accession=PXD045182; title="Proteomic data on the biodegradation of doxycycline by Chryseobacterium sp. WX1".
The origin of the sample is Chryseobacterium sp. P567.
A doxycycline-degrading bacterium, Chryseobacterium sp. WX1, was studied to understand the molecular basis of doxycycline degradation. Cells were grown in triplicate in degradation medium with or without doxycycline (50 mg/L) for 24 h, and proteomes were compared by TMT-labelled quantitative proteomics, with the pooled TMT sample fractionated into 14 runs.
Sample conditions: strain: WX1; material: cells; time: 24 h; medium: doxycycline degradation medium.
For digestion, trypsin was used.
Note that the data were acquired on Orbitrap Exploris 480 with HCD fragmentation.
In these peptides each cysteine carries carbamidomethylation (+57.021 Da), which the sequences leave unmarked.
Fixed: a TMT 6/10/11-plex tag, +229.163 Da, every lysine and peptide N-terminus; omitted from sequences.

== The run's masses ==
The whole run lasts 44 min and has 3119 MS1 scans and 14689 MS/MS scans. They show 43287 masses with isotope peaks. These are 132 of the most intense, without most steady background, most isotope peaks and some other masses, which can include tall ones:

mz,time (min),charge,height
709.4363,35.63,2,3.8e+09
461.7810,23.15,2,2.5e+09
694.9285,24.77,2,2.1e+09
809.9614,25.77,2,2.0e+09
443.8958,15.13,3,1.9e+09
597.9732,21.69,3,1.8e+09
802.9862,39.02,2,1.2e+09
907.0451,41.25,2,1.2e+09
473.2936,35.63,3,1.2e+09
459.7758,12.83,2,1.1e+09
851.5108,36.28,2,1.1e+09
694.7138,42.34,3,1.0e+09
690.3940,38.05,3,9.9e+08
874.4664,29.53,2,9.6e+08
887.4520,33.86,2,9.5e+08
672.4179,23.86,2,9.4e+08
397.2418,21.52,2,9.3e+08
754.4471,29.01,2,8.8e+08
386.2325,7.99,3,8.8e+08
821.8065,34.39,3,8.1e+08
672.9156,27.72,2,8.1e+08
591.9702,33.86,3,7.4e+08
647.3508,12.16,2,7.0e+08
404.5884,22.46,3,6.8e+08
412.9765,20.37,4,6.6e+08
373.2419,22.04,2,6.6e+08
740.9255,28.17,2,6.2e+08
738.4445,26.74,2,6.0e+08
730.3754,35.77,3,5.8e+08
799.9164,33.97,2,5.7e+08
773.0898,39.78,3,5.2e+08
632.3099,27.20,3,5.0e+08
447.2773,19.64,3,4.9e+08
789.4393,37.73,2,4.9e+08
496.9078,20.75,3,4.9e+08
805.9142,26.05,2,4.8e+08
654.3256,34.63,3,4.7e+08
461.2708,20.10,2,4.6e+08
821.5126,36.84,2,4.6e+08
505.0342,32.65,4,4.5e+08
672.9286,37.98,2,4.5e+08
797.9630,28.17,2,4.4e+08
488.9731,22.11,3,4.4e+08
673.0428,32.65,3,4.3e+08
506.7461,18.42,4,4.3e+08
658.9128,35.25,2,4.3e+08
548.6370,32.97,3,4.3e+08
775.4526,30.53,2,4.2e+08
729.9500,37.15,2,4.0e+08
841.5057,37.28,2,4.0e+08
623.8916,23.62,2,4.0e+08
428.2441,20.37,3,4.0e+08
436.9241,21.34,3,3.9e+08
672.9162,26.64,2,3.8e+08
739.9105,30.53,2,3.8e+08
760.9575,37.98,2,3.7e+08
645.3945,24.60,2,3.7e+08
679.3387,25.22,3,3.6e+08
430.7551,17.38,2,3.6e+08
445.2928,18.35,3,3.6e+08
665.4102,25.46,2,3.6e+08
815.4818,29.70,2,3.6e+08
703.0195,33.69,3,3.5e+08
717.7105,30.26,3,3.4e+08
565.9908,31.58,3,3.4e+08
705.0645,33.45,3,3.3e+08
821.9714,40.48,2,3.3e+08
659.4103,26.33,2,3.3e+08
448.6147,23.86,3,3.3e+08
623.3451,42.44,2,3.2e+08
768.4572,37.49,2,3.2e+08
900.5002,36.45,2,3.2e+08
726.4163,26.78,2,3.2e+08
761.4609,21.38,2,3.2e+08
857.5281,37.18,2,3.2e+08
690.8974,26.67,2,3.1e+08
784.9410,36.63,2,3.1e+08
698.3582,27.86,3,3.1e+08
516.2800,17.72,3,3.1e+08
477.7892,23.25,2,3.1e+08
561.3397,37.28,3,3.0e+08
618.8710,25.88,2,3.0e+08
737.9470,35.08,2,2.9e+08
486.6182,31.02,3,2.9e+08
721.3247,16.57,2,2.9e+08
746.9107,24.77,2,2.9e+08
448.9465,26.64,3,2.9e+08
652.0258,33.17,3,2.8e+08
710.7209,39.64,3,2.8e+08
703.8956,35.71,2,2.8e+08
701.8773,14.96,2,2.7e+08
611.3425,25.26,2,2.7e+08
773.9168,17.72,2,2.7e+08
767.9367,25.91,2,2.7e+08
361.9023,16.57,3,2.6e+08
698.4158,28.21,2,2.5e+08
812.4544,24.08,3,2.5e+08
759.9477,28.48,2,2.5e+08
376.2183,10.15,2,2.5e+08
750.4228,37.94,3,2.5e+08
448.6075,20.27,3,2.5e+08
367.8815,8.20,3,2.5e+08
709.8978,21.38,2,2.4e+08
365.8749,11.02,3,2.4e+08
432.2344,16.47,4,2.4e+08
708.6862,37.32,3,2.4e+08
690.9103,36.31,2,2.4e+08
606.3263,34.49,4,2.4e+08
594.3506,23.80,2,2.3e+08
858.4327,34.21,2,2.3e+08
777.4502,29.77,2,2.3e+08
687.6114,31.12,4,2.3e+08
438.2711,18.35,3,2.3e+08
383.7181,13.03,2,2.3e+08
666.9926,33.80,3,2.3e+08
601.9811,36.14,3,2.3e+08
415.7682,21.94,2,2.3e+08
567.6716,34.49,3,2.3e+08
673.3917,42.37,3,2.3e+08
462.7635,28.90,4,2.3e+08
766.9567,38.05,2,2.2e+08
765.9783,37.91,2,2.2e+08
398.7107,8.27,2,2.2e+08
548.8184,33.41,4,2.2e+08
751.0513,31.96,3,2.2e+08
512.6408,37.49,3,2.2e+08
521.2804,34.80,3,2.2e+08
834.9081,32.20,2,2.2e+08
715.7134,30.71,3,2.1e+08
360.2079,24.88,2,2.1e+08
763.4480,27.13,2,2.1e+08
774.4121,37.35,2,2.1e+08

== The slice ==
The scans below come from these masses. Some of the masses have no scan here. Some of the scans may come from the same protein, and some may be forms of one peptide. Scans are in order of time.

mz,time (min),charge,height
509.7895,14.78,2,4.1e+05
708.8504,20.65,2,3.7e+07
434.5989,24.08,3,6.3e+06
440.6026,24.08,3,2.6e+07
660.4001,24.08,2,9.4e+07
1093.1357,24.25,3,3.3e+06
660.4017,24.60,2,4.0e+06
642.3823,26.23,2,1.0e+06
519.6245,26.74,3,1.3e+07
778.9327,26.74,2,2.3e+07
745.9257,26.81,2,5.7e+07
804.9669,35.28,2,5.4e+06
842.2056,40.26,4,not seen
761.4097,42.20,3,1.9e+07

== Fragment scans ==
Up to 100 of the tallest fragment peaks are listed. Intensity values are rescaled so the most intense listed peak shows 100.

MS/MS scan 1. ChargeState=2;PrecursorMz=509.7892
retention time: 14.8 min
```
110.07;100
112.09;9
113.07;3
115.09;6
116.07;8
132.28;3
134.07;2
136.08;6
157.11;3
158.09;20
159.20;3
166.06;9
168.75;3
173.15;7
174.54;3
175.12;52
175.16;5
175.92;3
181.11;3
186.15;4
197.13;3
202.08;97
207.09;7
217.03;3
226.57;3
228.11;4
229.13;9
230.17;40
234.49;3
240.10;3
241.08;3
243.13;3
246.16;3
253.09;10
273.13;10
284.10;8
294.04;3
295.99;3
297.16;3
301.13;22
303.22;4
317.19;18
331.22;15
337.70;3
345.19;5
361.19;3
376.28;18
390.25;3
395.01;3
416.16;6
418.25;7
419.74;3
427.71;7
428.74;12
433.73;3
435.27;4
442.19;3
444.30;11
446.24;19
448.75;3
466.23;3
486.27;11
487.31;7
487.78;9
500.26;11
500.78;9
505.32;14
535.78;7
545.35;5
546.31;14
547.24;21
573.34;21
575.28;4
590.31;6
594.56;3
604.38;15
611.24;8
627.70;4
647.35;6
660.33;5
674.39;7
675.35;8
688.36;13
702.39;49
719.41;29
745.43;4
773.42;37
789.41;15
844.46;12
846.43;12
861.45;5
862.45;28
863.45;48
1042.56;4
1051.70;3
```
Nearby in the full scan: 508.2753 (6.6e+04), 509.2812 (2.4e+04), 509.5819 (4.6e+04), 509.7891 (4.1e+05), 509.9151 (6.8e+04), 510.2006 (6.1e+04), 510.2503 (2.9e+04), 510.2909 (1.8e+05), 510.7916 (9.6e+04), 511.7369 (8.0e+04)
Ions assigned: 112.09: imm. R-NH3 | 157.11: y1-H2O | 158.09: y1-NH3 | 175.12: y1 | 229.13: y2-NH3 | 230.17: cleaved tag | 246.16: y2 | 303.22: a1 | 317.19: y3 | 331.22: b1 | 444.30: b2 | 446.24: y4 | 500.78: prec-H2O++ | 545.35: a3 | 573.34: b3 | 575.28: y5 | 674.39: a4 | 688.36: y6 | 702.39: b4 | 745.43: a5 | 773.42: b5 | 844.46: b6
Top candidate: TLEEAAR - almost certain, 99%
Source protein: NADH:ubiquinone reductase (non-electrogenic) (EU348_07750, A0A411DL20, Chryseobacterium indologenes)

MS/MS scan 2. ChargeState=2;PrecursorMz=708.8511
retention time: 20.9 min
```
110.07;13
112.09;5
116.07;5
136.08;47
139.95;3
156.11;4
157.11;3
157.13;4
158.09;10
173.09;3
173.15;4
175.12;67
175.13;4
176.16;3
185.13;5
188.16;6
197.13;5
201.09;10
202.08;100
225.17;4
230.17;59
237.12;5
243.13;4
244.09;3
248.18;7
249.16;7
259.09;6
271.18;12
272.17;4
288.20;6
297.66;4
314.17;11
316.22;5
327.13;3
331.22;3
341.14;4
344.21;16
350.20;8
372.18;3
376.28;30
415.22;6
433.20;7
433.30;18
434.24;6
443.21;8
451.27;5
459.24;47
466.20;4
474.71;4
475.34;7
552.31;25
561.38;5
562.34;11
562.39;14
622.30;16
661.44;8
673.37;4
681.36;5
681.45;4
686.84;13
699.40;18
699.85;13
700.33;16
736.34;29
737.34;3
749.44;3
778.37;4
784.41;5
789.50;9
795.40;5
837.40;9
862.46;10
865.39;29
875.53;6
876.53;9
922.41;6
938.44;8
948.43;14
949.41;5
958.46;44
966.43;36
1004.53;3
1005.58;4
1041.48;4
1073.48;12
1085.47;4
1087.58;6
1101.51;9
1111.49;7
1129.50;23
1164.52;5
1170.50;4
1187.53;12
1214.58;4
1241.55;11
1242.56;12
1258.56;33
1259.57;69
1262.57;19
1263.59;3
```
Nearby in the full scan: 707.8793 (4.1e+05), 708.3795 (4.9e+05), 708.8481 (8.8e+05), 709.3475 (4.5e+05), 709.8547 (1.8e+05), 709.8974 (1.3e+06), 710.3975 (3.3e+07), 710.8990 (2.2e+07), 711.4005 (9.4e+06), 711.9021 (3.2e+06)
Ions assigned: 112.09: imm. R-NH3 | 136.08: imm. Y | 157.11: y1-H2O | 158.09: y1-NH3 | 175.12: y1 | 230.17: cleaved tag | 244.09: internal NE | 271.18: y2-NH3 | 288.20: y2 | 316.22: a1 | 344.21: b1 | 434.24: y3-NH3 | 451.27: y3 | 459.24: b2 | 552.31: y4 | 622.30: b3 | 681.36: y5 | 700.33: prec-NH3++ | 736.34: b4 | 778.37: y6-NH3 | 795.40: y6 | 837.40: a5 | 865.39: b5 | 938.44: a6 | 948.43: b6-H2O | 949.41: b6-NH3 | 958.46: y7 | 966.43: b6 | 1073.48: y8 | 1101.51: a7 | 1111.49: b7-H2O | 1129.50: b7
Top candidate: NDYNETYLR - almost certain, 99%
Source protein: Gliding motility lipoprotein GldJ (gldJ, A0AAD0YV76, Chryseobacterium indologenes)

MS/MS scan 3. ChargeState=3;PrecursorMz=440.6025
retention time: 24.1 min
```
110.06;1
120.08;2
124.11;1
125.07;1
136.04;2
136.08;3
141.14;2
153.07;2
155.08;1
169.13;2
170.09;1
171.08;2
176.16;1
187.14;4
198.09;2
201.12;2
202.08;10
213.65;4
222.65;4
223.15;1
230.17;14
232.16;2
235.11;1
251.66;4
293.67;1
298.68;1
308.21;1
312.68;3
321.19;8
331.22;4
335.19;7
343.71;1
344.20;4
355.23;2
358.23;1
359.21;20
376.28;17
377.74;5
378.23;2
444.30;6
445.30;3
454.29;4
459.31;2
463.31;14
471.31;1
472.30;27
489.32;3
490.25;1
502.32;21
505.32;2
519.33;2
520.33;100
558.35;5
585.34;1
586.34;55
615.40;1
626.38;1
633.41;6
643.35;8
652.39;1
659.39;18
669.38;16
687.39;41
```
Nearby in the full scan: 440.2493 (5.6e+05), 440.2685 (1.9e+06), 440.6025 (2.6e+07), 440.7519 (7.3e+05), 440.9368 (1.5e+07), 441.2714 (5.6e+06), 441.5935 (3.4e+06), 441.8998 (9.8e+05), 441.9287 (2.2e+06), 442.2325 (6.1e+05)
Ions assigned: 223.15: y2-H2O++ | 230.17: cleaved tag | 232.16: y2++ | 251.66: y3-H2O++ | 308.21: y4-H2O++ | 331.22: a1 | 359.21: b1 | 376.28: y1 | 444.30: a2 | 445.30: y2-H2O | 454.29: b2-H2O | 463.31: y2 | 472.30: b2 | 502.32: y3-H2O | 520.33: y3 | 558.35: a3 | 586.34: b3 | 615.40: y4-H2O | 633.41: y4 | 659.39: a4 | 669.38: b4-H2O | 687.39: b4
Top candidate: EINTLGSK - almost certain, 99%
Source protein: YicC family protein (EU348_06065, A0A411DK90, Chryseobacterium indologenes)

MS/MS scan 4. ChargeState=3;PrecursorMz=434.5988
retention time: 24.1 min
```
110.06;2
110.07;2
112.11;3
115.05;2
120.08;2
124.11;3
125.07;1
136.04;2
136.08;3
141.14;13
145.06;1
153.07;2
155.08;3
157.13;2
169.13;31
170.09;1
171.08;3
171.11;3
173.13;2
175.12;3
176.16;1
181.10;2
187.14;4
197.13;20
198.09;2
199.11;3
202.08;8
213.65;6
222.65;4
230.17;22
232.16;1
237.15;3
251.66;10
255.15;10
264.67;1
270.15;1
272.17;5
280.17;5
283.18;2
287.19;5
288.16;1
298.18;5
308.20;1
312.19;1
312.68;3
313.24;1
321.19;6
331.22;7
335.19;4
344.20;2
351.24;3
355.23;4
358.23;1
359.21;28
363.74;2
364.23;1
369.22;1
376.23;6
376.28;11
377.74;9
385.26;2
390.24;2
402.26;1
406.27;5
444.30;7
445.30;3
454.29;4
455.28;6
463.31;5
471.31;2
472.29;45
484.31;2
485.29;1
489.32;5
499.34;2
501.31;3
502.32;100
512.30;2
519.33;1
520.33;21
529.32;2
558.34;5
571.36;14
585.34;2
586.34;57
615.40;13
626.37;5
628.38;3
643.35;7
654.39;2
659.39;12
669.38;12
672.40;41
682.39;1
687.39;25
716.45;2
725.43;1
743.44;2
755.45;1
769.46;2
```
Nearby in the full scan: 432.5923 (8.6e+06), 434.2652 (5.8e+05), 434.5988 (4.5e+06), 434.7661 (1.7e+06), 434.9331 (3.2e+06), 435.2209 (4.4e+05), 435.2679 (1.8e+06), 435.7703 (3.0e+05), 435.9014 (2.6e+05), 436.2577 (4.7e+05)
Ions assigned: nothing assigned
Top candidate: none found

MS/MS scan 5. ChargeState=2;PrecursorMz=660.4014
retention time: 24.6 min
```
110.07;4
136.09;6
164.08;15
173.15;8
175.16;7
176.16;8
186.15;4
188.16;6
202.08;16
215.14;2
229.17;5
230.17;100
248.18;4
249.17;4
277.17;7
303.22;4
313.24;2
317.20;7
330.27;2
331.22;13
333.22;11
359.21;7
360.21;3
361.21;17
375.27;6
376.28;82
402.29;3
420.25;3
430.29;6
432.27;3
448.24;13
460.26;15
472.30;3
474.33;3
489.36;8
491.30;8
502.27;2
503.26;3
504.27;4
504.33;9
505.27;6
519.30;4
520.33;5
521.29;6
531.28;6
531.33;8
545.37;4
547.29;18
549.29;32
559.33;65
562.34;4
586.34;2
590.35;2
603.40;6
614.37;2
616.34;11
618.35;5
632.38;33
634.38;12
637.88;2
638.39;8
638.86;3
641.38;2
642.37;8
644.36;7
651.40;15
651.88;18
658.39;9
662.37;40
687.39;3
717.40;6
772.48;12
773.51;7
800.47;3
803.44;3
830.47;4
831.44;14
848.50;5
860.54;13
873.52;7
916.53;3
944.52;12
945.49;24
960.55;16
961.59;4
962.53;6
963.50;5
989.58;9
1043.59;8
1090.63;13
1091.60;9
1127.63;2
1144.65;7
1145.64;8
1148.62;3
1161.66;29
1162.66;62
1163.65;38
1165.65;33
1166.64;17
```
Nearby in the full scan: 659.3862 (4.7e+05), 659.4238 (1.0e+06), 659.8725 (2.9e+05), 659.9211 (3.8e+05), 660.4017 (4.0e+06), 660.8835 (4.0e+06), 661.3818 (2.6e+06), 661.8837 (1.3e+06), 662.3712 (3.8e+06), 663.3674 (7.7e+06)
The same neutral mass as scan 3, in a different charge state. Shared peaks include scan 3's b1, b2, b3, b4, y1 and y3.
Ions assigned: 230.17: cleaved tag | 331.22: a1 | 359.21: b1 | 376.28: y1 | 472.30: b2 | 520.33: y3 | 586.34: b3 | 651.40: prec-H2O++ | 651.88: prec-NH3++ | 687.39: b4 | 772.48: a5 | 800.47: b5 | 848.50: y6 | 916.53: a7 | 944.52: b7 | 961.59: y7
Top candidate: EINTLGSK - more likely than not, 80%; else something else - less likely, 20%
Source protein: YicC family protein (EU348_06065, A0A411DK90, Chryseobacterium indologenes), if the peptide is right

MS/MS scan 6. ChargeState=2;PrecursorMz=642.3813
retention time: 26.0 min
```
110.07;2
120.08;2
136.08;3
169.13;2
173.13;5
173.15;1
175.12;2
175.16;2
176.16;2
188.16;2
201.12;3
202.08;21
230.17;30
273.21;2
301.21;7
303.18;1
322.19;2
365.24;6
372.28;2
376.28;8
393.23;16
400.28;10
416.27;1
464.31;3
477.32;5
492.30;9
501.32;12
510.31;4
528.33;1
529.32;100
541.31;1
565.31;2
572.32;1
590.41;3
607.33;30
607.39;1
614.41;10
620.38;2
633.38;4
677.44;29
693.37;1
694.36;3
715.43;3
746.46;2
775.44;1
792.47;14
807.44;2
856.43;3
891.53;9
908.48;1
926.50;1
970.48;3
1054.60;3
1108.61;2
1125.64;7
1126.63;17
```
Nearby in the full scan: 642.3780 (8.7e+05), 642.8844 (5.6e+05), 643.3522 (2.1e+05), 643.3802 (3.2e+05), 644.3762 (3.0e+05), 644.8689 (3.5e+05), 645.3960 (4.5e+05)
Ions assigned: 136.08: imm. Y | 230.17: cleaved tag | 365.24: a1 | 376.28: y1 | 393.23: b1 | 464.31: a2 | 477.32: y2 | 492.30: b2 | 590.41: y3 | 607.33: b3 | 633.38: prec-H2O++ | 677.44: y4 | 694.36: b4 | 775.44: y5-NH3 | 792.47: y5 | 807.44: b5 | 891.53: y6 | 908.48: b6
Top candidate: YVN[+0.9840]SLTK - almost certain, 99%
Source protein: PorT family protein (EU348_10875, A0A411DMS7, Chryseobacterium indologenes)

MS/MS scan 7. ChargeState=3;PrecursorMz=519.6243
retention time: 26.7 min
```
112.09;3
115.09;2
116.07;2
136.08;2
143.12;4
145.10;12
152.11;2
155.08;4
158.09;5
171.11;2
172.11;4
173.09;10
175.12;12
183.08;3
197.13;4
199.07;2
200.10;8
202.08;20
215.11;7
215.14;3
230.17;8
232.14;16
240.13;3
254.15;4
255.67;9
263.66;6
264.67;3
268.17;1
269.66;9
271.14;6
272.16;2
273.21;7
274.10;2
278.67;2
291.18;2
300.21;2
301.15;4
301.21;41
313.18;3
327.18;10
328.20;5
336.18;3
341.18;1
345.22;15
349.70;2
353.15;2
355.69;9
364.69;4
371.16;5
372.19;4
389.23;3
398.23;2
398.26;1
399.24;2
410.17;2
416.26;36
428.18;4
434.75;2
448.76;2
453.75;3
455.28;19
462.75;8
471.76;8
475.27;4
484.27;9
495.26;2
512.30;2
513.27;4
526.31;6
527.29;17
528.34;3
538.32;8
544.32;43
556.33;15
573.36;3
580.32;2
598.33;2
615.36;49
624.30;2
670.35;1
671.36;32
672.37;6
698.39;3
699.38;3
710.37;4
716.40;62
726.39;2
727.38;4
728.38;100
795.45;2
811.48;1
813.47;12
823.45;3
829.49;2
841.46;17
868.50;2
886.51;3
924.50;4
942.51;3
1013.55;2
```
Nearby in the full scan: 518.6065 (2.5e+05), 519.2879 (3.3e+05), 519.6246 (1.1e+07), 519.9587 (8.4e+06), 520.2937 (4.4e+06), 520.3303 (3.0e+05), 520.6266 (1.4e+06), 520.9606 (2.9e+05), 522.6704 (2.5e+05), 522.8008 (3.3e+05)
Ions assigned: 112.09: imm. R-NH3 | 143.12: internal GL-CO | 145.10: internal TA-CO | 155.08: internal PG | 158.09: y1-NH3 | 171.11: internal GL | 172.11: internal AQ-CO | 173.09: internal TA | 175.12: y1 | 197.13: internal LT-H2O | 200.10: internal AQ | 215.11: y2-NH3 | 215.14: internal LT | 230.17: cleaved tag | 232.14: y2 | 254.15: internal GLT-H2O | 271.14: internal AQA | 272.16: internal GLT | 273.21: a1 | 274.10: internal GTD | 301.15: internal TAQ | 301.21: b1 | 313.18: internal QAL | 328.20: y3-NH3 | 345.22: y3 | 349.70: y7-H2O++ | 371.16: internal PGTD | 372.19: internal TAQA | 398.26: b2 | 399.24: y4-NH3 | 416.26: y4 | 428.18: internal PGTDG | 434.75: y9-H2O++ | 455.28: b3 | 527.29: y5-NH3 | 528.34: a4 | 538.32: b4-H2O | 544.32: y5 | 556.33: b4 | 598.33: y6-NH3 | 615.36: y6 | 671.36: b5 | 698.39: y7-H2O | 699.38: y7-NH3 | 710.37: b6-H2O | 716.40: y7 | 728.38: b6 | 811.48: y8-H2O | 813.47: a7 | 823.45: b7-H2O | 829.49: y8 | 841.46: b7 | 868.50: y9-H2O | 886.51: y9 | 924.50: b8-H2O | 942.51: b8 | 1013.55: b9
Top candidate: APGTDGLTAQALGR - almost certain, 99%
Source protein: Luciferase-like monooxygenase (EG352_11315, A0AAD1DUZ0, Chryseobacterium indologenes)

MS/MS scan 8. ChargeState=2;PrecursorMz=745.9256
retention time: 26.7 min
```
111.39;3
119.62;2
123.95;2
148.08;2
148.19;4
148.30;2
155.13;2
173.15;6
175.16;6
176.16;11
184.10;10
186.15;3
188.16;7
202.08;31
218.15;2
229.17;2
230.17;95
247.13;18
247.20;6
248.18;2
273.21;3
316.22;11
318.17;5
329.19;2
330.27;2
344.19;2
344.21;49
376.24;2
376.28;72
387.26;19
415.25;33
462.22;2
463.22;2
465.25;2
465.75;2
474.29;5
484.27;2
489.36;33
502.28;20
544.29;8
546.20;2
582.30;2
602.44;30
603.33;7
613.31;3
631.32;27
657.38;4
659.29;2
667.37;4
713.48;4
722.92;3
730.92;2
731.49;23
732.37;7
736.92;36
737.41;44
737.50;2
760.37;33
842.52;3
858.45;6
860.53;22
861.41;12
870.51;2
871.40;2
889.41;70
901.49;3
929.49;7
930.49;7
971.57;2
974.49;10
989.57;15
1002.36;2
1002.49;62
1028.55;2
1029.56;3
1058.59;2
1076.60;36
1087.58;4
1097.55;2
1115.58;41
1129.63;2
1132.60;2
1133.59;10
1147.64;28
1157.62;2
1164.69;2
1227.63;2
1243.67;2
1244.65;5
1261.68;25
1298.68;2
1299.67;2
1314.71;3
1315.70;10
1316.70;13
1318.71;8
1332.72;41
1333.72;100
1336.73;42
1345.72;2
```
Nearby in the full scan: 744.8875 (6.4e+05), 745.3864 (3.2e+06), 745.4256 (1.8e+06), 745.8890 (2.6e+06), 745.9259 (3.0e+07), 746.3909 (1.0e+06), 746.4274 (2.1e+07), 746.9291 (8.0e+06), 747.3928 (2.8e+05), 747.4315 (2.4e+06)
Ions assigned: 230.17: cleaved tag | 316.22: a1 | 344.21: b1 | 376.28: y1 | 387.26: a2 | 415.25: b2 | 474.29: a3 | 484.27: b3-H2O | 489.36: y2 | 502.28: b3 | 602.44: y3 | 603.33: a4 | 613.31: b4-H2O | 631.32: b4 | 713.48: y4-H2O | 731.49: y4 | 732.37: a5 | 736.92: prec-H2O++ | 737.41: prec-NH3++ | 760.37: b5 | 842.52: y5-H2O | 860.53: y5 | 861.41: a6 | 871.40: b6-H2O | 889.41: b6 | 971.57: y6-H2O | 974.49: a7 | 989.57: y6 | 1002.49: b7 | 1058.59: y7-H2O | 1076.60: y7 | 1087.58: a8 | 1115.58: b8 | 1129.63: y8-H2O | 1147.64: y8
Top candidate: NASEEELLK - almost certain, 99%
Source protein: Imidazolonepropionase (SAMN05421785_102136, A0A1N7LCN8, Chryseobacterium gambrini)

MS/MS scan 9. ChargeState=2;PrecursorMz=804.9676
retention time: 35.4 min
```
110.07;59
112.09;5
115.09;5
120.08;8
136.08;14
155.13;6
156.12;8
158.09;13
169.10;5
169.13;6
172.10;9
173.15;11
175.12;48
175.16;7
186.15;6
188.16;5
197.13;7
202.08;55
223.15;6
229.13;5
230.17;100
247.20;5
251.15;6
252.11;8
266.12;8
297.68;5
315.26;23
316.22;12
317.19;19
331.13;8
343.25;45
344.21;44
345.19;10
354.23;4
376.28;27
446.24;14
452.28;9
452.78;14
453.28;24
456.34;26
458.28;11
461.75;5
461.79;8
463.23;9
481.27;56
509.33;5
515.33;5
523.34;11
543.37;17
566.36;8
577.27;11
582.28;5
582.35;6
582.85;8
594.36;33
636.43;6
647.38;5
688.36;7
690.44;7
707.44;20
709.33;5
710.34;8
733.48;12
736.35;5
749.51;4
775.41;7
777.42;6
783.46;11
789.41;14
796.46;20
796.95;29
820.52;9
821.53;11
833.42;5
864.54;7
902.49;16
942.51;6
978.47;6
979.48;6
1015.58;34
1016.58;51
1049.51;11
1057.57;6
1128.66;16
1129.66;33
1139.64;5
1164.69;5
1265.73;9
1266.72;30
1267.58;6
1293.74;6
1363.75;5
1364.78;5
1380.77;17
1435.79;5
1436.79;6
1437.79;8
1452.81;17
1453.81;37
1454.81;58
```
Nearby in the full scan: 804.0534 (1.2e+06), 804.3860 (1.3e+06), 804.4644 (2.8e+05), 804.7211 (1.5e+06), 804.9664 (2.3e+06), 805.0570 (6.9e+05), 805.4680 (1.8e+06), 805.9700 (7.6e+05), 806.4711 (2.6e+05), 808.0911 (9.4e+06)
Compared with scan 1, this peptide measures about 590.36 Da heavier. The peaks in common include that scan's y1, y3, y4 and y6.
Ions assigned: 110.07: imm. H | 112.09: imm. R-NH3 | 158.09: y1-NH3 | 175.12: y1 | 229.13: y2-NH3 | 230.17: cleaved tag | 316.22: a1 | 317.19: y3 | 344.21: b1 | 446.24: y4 | 452.28: b6-H2O++ | 453.28: a2 | 481.27: b2 | 566.36: a3 | 582.35: b8++ | 582.85: b8++ M+1 | 594.36: b3 | 688.36: y6 | 707.44: b4 | 789.41: y7 | 820.52: b5 | 902.49: y8 | 1015.58: y9 | 1128.66: y10 | 1265.73: y11
Top candidate: NHILLTLEEAAR - almost certain, 99%
Source protein: NADH:ubiquinone reductase (non-electrogenic) (EU348_07750, A0A411DL20, Chryseobacterium indologenes)

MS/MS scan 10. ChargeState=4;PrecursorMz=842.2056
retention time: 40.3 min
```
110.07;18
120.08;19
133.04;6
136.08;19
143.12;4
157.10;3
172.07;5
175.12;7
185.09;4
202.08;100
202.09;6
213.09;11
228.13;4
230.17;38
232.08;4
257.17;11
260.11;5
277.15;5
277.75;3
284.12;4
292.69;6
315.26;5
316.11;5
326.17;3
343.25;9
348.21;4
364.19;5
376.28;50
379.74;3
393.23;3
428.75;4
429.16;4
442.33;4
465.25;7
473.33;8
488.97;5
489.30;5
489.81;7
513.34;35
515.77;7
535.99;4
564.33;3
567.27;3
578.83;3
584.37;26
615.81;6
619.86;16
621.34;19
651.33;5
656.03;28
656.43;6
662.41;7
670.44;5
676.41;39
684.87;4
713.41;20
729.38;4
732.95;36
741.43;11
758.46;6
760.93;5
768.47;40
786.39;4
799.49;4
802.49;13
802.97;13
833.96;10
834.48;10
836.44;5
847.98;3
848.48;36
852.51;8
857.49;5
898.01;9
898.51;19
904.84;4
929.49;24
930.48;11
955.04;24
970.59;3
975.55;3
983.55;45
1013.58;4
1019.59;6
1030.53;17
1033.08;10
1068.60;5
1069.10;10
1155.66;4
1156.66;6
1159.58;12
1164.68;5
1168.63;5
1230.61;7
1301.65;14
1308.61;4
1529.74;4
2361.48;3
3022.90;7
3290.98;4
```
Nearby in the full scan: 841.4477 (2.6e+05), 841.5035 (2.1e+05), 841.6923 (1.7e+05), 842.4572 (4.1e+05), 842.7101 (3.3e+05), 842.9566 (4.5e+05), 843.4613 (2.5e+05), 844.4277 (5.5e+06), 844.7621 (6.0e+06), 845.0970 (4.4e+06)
Ions assigned: 110.07: imm. H | 133.04: imm. C(cam) | 136.08: imm. Y | 157.10: internal GV | 172.07: internal NG | 228.13: internal GVA | 230.17: cleaved tag | 232.08: internal AC | 257.17: y2++ | 260.11: internal CV | 277.15: internal YI | 292.69: y3++ | 348.21: y4-H2O++ | 376.28: y1 | 393.23: b1 | 465.25: y6++ | 489.81: b4++ | 513.34: y2 | 515.77: y7++ | 584.37: y3 | 615.81: y9++ | 619.86: b6++ | 621.34: b3 | 651.33: y10++ | 676.41: b7++ | 713.41: y4 | 729.38: y12++ | 732.95: b8++ | 768.47: b9++ | 786.39: y13++ | 848.48: b10++ | 898.01: b11++ | 898.51: b11++ M+1 | 929.49: y6 | 955.04: b12++ | 983.55: b13++ | 1030.53: y7 | 1033.08: b14++ | 1068.60: b15++ | 1069.10: b15++ M+1 | 1159.58: y8 | 1168.63: b17++ | 1230.61: y9 | 1301.65: y10
Top candidate: YLDKPYIIACVNGVAAETSEEAHK - almost certain, 99%
Source protein: a variant or close relative of Luciferase-like monooxygenase (EG352_11315, A0AAD1DUZ0, Chryseobacterium indologenes)

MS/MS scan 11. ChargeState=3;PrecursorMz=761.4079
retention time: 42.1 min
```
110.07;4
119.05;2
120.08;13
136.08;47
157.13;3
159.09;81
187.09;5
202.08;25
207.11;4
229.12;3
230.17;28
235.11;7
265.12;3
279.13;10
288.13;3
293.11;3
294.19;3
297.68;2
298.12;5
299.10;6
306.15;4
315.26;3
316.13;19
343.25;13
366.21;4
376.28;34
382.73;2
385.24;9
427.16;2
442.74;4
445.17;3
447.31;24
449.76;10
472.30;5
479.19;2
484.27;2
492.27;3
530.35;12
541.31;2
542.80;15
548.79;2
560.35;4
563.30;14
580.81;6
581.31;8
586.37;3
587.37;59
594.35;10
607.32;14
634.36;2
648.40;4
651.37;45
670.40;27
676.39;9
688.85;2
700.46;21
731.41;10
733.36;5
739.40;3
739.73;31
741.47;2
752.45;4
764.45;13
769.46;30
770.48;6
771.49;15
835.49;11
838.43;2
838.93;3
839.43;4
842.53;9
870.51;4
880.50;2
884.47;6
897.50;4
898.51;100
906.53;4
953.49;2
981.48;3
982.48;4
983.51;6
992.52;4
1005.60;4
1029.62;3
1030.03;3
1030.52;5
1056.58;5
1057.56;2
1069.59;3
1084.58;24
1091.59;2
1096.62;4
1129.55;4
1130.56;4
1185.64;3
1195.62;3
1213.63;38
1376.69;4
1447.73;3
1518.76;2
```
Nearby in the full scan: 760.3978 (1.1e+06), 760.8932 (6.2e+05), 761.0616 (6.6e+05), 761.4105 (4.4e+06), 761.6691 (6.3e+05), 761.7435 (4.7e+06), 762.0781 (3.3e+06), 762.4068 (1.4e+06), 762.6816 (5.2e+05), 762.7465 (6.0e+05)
Ions assigned: 136.08: imm. Y | 159.09: imm. W | 207.11: internal YA-CO | 229.12: internal EV | 230.17: cleaved tag | 235.11: internal YA | 265.12: internal EY-CO | 288.13: internal EW-CO | 293.11: internal EY | 297.68: y3++ | 298.12: internal EW-H2O | 306.15: internal YAA | 315.26: a1 | 316.13: internal EW | 343.25: b1 | 376.28: y1 | 382.73: y5++ | 427.16: internal EWE-H2O | 445.17: internal EWE | 447.31: y2 | 479.19: internal WEY | 530.35: y3-CH4SO | 587.37: y4-CH4SO | 594.35: y3 | 651.37: y4 | 670.40: b4 | 700.46: y5-CH4SO | 741.47: a5 | 764.45: y5 | 769.46: b5 | 771.49: y6-CH4SO | 835.49: y6 | 842.53: y7-CH4SO | 870.51: a6 | 880.50: b6-H2O | 898.51: b6 | 906.53: y7 | 1005.60: y8-CH4SO | 1069.59: y8 | 1084.58: b7 | 1185.64: a8 | 1195.62: b8-H2O | 1213.63: b8 | 1376.69: b9 | 1447.73: b10 | 1518.76: b11
Top candidate: LPTEVEWEYAALGM[+15.9949]AK - almost certain, 99%
Source protein: Gliding motility lipoprotein GldJ (gldJ, A0AAD0YV76, Chryseobacterium indologenes)

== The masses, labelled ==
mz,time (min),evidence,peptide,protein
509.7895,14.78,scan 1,TLEEAAR,NADH:ubiquinone reductase (non-electrogenic) (A0A411DL20)
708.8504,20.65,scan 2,NDYNETYLR,gldJ
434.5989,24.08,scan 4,unknown,-
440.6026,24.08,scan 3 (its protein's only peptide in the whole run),EINTLGSK,YicC family protein (A0A411DK90) (rests on one peptide)
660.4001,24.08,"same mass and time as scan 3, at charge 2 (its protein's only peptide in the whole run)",EINTLGSK,YicC family protein (A0A411DK90) (rests on one peptide)
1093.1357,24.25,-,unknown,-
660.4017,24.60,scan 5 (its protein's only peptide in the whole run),EINTLGSK (uncertain),"YicC family protein (A0A411DK90), if the peptide is right (rests on one peptide)"
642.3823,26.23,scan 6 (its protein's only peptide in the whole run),YVN[+0.9840]SLTK,PorT family protein (A0A411DMS7) (rests on one peptide)
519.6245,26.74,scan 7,APGTDGLTAQALGR,Luciferase-like monooxygenase (A0AAD1DUZ0)
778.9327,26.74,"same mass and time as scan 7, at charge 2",APGTDGLTAQALGR,Luciferase-like monooxygenase (A0AAD1DUZ0)
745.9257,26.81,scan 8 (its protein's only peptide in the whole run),NASEEELLK,Imidazolonepropionase (A0A1N7LCN8) (rests on one peptide)
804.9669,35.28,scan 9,NHILLTLEEAAR,NADH:ubiquinone reductase (non-electrogenic) (A0A411DL20)
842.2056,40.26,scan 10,YLDKPYIIACVNGVAAETSEEAHK,a variant or close relative of Luciferase-like monooxygenase (A0AAD1DUZ0)
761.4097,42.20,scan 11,LPTEVEWEYAALGM[+15.9949]AK,gldJ

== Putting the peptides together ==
- Scans 1 and 9: 2 peptides of NADH:ubiquinone reductase (non-electrogenic) (EU348_07750, A0A411DL20, Chryseobacterium indologenes). These scans cover residues 134-145 of its 423 residues.
- Scans 2 and 11: 2 peptides of Gliding motility lipoprotein GldJ (gldJ, A0AAD0YV76, Chryseobacterium indologenes). These scans cover residues 148-156 and 263-278 of its 533 residues.
- Scans 7 and 10: 2 peptides of Luciferase-like monooxygenase (EG352_11315, A0AAD1DUZ0, Chryseobacterium indologenes) or of its close relatives.